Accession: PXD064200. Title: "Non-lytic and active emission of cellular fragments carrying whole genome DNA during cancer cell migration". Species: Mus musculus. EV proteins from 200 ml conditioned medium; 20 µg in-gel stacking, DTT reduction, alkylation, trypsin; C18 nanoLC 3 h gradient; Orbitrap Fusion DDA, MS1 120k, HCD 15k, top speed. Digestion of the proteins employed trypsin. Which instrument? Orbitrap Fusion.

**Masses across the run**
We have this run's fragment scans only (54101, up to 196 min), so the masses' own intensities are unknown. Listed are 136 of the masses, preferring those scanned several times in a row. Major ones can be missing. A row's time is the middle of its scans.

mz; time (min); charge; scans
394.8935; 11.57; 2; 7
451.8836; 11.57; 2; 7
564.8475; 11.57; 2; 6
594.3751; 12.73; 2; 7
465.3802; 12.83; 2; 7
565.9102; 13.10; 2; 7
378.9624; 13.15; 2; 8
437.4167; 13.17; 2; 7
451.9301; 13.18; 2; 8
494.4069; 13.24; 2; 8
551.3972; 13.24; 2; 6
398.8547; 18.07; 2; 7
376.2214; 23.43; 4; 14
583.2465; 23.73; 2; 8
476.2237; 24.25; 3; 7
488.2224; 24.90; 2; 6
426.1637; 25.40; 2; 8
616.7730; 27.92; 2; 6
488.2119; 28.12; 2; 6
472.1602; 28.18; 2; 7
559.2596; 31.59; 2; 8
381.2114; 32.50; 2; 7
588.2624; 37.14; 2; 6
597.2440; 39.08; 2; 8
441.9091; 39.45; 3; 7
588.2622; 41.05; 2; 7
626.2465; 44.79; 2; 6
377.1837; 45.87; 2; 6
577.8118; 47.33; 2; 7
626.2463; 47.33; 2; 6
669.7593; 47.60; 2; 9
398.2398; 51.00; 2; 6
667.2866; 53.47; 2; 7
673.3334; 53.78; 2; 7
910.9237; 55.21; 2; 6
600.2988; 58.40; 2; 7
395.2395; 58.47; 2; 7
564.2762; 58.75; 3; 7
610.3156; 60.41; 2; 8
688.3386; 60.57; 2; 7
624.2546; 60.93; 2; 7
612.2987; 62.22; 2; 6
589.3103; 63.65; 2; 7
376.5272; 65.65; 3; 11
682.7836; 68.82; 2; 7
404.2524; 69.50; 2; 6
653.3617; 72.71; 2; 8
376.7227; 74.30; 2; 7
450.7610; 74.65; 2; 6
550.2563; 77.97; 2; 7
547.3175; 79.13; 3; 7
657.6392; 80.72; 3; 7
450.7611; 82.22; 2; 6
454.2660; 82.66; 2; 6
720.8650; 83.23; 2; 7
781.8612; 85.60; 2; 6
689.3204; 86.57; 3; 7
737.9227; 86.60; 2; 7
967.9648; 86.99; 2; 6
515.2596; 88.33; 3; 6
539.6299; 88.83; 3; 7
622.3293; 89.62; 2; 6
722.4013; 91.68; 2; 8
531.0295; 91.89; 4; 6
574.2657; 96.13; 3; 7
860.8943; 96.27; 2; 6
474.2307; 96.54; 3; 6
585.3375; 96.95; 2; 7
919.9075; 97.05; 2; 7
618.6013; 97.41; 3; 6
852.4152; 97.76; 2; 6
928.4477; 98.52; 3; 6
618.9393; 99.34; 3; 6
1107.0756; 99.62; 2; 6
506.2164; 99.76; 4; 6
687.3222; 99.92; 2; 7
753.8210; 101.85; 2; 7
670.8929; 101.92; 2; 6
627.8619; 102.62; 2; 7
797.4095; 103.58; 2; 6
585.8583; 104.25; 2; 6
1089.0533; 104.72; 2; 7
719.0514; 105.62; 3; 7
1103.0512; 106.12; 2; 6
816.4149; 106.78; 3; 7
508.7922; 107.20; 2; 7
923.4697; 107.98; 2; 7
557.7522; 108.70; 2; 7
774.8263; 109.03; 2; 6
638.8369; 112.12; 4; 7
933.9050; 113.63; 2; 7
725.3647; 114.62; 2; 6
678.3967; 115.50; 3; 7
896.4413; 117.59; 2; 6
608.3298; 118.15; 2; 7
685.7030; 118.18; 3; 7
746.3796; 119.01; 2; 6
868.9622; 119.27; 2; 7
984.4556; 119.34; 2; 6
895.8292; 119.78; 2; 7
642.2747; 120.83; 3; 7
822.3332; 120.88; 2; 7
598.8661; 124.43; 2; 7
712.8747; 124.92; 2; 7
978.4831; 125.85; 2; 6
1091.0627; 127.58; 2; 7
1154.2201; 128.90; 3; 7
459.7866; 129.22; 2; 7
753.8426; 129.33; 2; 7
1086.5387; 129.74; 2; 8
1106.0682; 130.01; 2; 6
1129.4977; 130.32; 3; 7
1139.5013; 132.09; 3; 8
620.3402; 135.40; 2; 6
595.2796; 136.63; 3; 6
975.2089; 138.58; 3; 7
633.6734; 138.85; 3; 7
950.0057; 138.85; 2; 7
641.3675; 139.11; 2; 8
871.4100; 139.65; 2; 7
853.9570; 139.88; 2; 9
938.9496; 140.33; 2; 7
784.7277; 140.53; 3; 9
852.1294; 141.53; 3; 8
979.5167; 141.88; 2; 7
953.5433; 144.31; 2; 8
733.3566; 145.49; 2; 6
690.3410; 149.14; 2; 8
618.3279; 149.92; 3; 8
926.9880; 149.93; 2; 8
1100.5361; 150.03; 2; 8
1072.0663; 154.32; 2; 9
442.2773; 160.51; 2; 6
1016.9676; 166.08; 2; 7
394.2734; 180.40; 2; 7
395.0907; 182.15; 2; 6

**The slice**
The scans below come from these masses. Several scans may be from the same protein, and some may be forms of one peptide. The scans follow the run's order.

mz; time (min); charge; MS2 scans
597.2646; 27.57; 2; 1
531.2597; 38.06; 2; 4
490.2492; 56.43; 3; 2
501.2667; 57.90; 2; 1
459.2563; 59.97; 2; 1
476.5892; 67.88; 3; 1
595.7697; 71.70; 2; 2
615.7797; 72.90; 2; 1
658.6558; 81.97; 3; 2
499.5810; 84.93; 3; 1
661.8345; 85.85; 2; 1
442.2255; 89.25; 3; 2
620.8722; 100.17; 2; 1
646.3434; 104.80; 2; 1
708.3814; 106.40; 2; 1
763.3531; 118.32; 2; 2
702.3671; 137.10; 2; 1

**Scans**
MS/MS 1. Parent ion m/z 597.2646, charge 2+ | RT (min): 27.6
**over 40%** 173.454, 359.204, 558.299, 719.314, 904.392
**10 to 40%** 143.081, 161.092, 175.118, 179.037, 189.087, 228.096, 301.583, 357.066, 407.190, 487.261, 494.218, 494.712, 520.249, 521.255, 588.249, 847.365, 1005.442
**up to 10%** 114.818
Fragment assignments:
y1 175.118
y3 359.204
y4 487.261
y5 558.299
y6 719.314
y7 847.365
y8 904.392
y9 1005.442
b2 189.087
y9-H2O++ 494.218
y9-NH3++ 494.712
a2 161.092
ID: TSTGQC[Carboxymethyl]AQPSR
Certainty: 0.99
Other possibilities: none in contention

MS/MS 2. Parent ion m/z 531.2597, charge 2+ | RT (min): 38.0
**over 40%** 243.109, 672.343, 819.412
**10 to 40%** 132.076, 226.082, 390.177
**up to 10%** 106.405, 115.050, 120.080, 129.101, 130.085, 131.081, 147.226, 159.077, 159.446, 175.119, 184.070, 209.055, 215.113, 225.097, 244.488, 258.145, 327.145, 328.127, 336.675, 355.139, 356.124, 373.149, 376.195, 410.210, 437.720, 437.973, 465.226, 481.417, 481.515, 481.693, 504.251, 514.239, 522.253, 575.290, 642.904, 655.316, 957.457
Fragment assignments:
y1 175.119
y3 376.195
y4 504.251
y5 575.290
y6 672.343
y6++ 336.675
y7 819.412
y7++ 410.210
b2 243.109
b3 390.177
y6-NH3 655.316
b2-H2O 225.097
b2-NH3 226.082
b3-NH3 373.149
a2 215.113
parent-H2O++ 522.253
immonium F 120.080
ID: NQFPAQSNR
Certainty: 0.99
Other possibilities: none in contention

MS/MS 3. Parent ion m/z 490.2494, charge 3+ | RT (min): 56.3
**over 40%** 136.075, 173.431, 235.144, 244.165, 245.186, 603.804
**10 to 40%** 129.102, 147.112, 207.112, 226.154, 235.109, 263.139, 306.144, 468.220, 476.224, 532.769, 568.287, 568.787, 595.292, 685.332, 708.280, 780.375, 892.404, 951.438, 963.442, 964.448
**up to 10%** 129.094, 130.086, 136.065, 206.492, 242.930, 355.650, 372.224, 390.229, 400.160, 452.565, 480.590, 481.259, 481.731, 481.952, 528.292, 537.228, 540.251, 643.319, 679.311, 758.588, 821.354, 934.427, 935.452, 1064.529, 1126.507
Fragment assignments:
y1 147.112
y2 244.165
y4 528.292
y5 643.319
y6 780.375
y8 951.438
y8++ 476.224
y9 1064.529
y9++ 532.769
y10++ 568.287
y11++ 603.804
y12++ 685.332
b2 263.139
y1-H2O 129.102
y1-NH3 130.086
y2-H2O 226.154
y8-NH3 934.427
y11-NH3++ 595.292
a2 235.144
internal-YA-CO 207.112
internal-YA 235.109
internal-YAA 306.144
internal-HDF 400.160
immonium Y 136.075
y10++ M+1 568.787
ID: VYAALGNHDFHPK
Certainty: 0.99
Other possibilities: none in contention

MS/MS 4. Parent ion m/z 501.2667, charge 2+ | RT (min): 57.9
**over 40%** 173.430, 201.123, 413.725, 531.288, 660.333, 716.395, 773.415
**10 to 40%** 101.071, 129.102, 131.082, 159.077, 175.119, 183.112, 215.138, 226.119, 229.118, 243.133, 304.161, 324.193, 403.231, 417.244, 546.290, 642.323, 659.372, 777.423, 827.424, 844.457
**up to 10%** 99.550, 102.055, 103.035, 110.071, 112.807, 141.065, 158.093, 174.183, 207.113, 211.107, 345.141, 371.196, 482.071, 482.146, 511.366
Fragment assignments:
y1 175.119
y2 304.161
y3 403.231
y4 531.288
y5 660.333
y6 773.415
b2 229.118
b7 827.424
y1-NH3 158.093
y5-H2O 642.323
b2-H2O 211.107
b3-H2O 324.193
a1 102.055
a2 201.123
internal-LE-CO 215.138
internal-LE 243.133
immonium Q 101.071
ID: EVLEQVER
Certainty: 0.99
Other possibilities: none in contention
Likely also present: ASQGLELER (2+, m/z 501.76): b2 159.077, y3 417.244, y4 546.290, y5 659.372, y6 716.395, y7 844.457

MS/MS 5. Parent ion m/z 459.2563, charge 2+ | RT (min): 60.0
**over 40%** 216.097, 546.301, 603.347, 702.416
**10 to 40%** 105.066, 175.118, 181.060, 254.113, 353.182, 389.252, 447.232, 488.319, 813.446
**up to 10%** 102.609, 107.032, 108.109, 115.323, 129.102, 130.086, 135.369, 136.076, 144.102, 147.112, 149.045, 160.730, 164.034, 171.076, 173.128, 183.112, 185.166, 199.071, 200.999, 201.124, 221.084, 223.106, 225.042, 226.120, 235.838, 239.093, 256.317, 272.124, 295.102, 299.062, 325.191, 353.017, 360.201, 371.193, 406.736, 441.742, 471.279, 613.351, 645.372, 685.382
Fragment assignments:
y1 175.118
y3 389.252
y4 488.319
y5 603.347
y6 702.416
b2 216.097
y6-NH3 685.382
y7-NH3 813.446
y7-H2O++ 406.736
b2-NH3 199.071
internal-VT-CO 173.128
internal-VT-H2O 183.112
internal-VT 201.124
ID: SQVDVTLR
Certainty: 0.98
Other possibilities: none in contention

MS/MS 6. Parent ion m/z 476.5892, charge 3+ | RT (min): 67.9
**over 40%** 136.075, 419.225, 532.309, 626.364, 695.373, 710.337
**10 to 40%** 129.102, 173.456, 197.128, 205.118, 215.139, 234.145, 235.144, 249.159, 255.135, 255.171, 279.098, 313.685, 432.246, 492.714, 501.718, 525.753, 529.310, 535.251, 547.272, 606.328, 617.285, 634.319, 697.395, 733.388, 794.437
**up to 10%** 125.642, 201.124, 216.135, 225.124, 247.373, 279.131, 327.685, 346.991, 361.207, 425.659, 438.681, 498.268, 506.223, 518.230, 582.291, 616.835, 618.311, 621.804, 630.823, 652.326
Fragment assignments:
y2 234.145
y4 419.225
y5 532.309
y6 695.373
y7 794.437
b4 535.251
b5 634.319
b6 733.388
y1-H2O 129.102
y2-H2O 216.135
a5 606.328
internal-ENYV 506.223
immonium Y 136.075
ID: KENYVVYLGQSK
Certainty: 0.99
Other possibilities: none in contention

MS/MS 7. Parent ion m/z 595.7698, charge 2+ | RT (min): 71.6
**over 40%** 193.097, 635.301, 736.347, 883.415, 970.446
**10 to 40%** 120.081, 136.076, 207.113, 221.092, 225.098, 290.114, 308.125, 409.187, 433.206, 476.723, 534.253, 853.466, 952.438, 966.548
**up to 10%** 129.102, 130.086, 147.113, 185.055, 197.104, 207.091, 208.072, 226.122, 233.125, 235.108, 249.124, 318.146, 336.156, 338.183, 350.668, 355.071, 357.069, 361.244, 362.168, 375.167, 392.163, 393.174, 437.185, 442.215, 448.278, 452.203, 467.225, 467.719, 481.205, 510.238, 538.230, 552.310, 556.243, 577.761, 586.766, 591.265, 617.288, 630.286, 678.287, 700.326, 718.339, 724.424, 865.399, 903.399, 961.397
Fragment assignments: none
ID: unknown
Seems to contain ions of: SHLEYLSTLK (2+, m/z 595.82): y1 147.113, b2 225.098, b3 338.183, y3 361.244, y4 448.278, b4 467.225, b5 630.286, y6 724.424, y7 853.466, y8 966.548

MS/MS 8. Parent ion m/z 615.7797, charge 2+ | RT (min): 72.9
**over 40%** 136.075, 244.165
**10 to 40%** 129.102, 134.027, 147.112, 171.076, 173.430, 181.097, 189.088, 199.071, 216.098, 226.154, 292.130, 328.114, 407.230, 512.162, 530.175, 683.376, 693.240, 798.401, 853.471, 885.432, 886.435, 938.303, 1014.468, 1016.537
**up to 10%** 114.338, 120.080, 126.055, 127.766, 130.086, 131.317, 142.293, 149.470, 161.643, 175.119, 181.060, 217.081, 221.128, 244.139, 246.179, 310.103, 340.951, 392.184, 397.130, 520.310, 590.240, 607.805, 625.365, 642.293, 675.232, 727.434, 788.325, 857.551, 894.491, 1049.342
Fragment assignments:
y1 147.112
y2 244.165
y3 407.230
y4 520.310
y5 683.376
y6 798.401
y7 885.432
y8 1014.468
b2 217.081
y1-H2O 129.102
y1-NH3 130.086
y2-H2O 226.154
b2-H2O 199.071
b3-H2O 328.114
b5-H2O 530.175
b6-H2O 693.240
a2 189.088
internal-DYL 392.184
immonium Y 136.075
y7 M+1 886.435
ID: ESESDYLYPK
Certainty: 0.99
Other possibilities: none in contention

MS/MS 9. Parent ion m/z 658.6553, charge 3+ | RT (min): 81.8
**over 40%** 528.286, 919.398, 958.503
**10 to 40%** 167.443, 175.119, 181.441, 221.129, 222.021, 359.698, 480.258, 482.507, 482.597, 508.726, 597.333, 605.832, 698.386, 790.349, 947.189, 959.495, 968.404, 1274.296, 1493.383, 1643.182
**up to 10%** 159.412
Fragment assignments: none
ID: no confident match

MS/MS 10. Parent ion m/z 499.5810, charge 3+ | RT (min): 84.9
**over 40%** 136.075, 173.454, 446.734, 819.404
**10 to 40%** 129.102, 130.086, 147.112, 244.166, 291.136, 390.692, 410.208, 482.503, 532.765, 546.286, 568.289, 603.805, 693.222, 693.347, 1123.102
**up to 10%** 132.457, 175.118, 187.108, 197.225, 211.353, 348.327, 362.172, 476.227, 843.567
Relative to scan 3, the neutral mass is about 27.99 Da heavier. Recurring here: that scan's y1, y2, y8++, y9++, y10++ and y11++. Moved by the same mass: that scan's b2 to 291.136.
Fragment assignments:
y1 147.112
y2 244.166
y6++ 390.692
y8++ 476.227
y9++ 532.765
y10++ 568.289
y11++ 603.805
b2 291.136
b3 362.172
b5 546.286
y1-H2O 129.102
y1-NH3 130.086
immonium Y 136.075
ID: [Formyl]-VYAALGNHDFHPK
Certainty: 0.85
Other possibilities: anything else, 0.15

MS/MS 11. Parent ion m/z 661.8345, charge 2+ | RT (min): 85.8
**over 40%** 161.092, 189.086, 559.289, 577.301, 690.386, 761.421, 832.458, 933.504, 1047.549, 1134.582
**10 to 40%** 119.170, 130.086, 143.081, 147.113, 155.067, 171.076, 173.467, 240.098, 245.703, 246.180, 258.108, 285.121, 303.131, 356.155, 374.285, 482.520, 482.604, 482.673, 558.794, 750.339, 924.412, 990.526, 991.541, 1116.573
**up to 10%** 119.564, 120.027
Fragment assignments:
y1 147.113
y2 246.180
y5 577.301
y6 690.386
y7 761.421
y8 832.458
y9 933.504
y10 990.526
y11 1047.549
y12 1134.582
b2 189.086
y1-NH3 130.086
y12-H2O 1116.573
y12-H2O++ 558.794
b2-H2O 171.076
b3-H2O 258.108
a2 161.092
internal-AA 143.081
internal-TSGG 303.131
ID: STSGGTAALGC[Carboxymethyl]LVK
Certainty: 0.99
Other possibilities: none in contention

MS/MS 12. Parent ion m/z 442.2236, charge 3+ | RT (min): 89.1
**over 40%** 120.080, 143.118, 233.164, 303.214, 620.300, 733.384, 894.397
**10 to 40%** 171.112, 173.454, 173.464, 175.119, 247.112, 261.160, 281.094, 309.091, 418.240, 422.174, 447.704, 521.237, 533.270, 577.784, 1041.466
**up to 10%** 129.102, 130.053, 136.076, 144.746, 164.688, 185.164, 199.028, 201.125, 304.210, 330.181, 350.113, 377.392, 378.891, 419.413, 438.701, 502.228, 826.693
Fragment assignments:
y1 175.119
y2 303.214
y3 418.240
y4 533.270
y5 620.300
y6 733.384
y7 894.397
y7++ 447.704
y8 1041.466
y8++ 521.237
y9++ 577.784
b2 171.112
y7-H2O++ 438.701
a2 143.118
internal-LS 201.125
internal-LF-CO 233.164
internal-LF 261.160
internal-FC[Carboxymethyl]-CO 281.094
internal-FC[Carboxymethyl] 309.091
internal-LFC[Carboxymethyl] 422.174
immonium F 120.080
ID: AVLFC[Carboxymethyl]LSDDKR
Certainty: 0.99
Other possibilities: none in contention

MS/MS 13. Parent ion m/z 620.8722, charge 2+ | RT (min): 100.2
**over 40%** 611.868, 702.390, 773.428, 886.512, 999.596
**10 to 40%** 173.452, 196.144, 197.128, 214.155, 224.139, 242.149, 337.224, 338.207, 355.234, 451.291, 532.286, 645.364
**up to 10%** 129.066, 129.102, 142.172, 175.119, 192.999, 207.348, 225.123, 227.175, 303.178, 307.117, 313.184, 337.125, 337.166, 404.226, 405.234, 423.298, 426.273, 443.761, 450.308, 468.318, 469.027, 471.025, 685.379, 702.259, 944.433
Fragment assignments:
y1 175.119
y3 303.178
y4 404.226
y5 532.286
y6 645.364
y7 702.390
y8 773.428
y9 886.512
y9++ 443.761
y10 999.596
b2 242.149
b3 355.234
b4 468.318
b2-H2O 224.139
b2-NH3 225.123
b3-H2O 337.224
b3-NH3 338.207
b4-H2O 450.308
b4-NH3 451.291
a2 214.155
parent-H2O++ 611.868
internal-AG 129.066
internal-LL 227.175
ID: QLLLAGLQTAGR
Certainty: 0.75
Other possibilities: anything else, 0.25

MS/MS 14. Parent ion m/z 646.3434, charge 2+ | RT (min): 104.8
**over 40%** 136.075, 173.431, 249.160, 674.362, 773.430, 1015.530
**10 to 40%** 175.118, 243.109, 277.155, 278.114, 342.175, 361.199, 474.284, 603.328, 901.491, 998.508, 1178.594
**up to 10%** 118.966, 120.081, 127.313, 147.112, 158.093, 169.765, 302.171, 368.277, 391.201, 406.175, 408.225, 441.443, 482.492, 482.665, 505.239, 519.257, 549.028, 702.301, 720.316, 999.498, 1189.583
Fragment assignments:
y1 175.118
y2 361.199
y3 474.284
y4 603.328
y5 674.362
y6 773.430
y7 901.491
y8 1015.530
y9 1178.594
b2 277.155
b3 391.201
b4 519.257
y1-NH3 158.093
y8-NH3 998.508
a2 249.160
internal-NQ 243.109
internal-YN 278.114
internal-NQV 342.175
internal-YNQ 406.175
internal-YNQV 505.239
immonium Y 136.075
ID: IYNQVAELWR
Certainty: 0.99
Other possibilities: none in contention

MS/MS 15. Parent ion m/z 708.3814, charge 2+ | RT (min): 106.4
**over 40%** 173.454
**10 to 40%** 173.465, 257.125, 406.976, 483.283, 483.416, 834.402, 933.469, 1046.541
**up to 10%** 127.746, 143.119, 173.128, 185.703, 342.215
Fragment assignments:
y7 834.402
y8 933.469
y9 1046.541
b3 257.125
b5 483.283
ID: AANILVGENLIC[Carboxymethyl]K
Certainty: 0.90
Other possibilities: none in contention

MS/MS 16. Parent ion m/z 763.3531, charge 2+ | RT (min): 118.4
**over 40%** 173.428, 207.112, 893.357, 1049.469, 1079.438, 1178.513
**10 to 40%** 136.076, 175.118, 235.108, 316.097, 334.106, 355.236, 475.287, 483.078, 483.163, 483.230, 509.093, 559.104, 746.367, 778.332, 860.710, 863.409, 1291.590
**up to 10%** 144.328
Fragment assignments:
y1 175.118
y6 863.409
y8 1049.469
y9 1178.513
y10 1291.590
b2 235.108
a2 207.112
immonium Y 136.076
ID: AYLEGEC[Carboxymethyl]VEWLR
Certainty: 0.90
Other possibilities: none in contention

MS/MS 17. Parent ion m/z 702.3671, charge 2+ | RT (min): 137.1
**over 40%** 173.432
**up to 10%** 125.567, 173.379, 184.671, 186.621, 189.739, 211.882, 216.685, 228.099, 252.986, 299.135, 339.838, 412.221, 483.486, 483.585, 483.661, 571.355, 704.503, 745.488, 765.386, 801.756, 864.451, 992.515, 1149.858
Fragment assignments:
y7 765.386
y8 864.451
y9 992.515
b2 228.099
b3 299.135
b4 412.221
ID: [Formyl]-QAALQVADGFISR
Certainty: 0.40
Other possibilities: anything else, 0.60

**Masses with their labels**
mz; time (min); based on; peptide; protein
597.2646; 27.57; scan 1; TSTGQC[Carboxymethyl]AQPSR; Plau
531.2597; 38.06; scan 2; NQFPAQSNR; Smpdl3b
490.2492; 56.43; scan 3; VYAALGNHDFHPK; Smpdl3b
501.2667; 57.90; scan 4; EVLEQVER; Yes1 (or a close relative)
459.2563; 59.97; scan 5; SQVDVTLR; H2-K1
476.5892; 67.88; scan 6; KENYVVYLGQSK; Plau
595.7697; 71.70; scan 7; unlabelled; -
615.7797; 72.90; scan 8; ESESDYLYPK; Plau
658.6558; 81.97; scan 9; unlabelled; -
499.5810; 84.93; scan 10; [Formyl]-VYAALGNHDFHPK; Smpdl3b
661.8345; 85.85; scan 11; STSGGTAALGC[Carboxymethyl]LVK; IGHG3
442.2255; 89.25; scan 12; AVLFC[Carboxymethyl]LSDDKR; Cfl2
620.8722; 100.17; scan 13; QLLLAGLQTAGR (uncertain); -
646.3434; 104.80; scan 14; IYNQVAELWR; Smpdl3b
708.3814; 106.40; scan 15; AANILVGENLIC[Carboxymethyl]K; Yes1
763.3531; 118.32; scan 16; AYLEGEC[Carboxymethyl]VEWLR; H2-K1 (or a close relative)
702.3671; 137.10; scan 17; [Formyl]-QAALQVADGFISR (only a guess); Capg, if the peptide is right

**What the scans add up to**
- Scans 1, 6 and 8: 3 peptides of Urokinase-type plasminogen activator (Plau, P06869). These scans cover residues 234-245, 285-295 and 323-332 of its 433 residues.
- Scans 2, 3, 10 and 14: 3 peptides of Acid sphingomyelinase-like phosphodiesterase 3b (Smpdl3b, P58242). These scans cover residues 128-159 of its 456 residues.
- Scans 4 and 15: 2 peptides of Tyrosine-protein kinase Yes (Yes1, Q04736). These scans cover residues 397-409 and 478-485 of its 541 residues. 1 of the peptides could also come from a close relative.
- Scans 5 and 16: 2 peptides of H-2 class I histocompatibility antigen, K-D alpha chain (H2-K1, P01902). These scans cover residues 179-190 and 216-223 of its 368 residues. 1 of the peptides could also come from a close relative.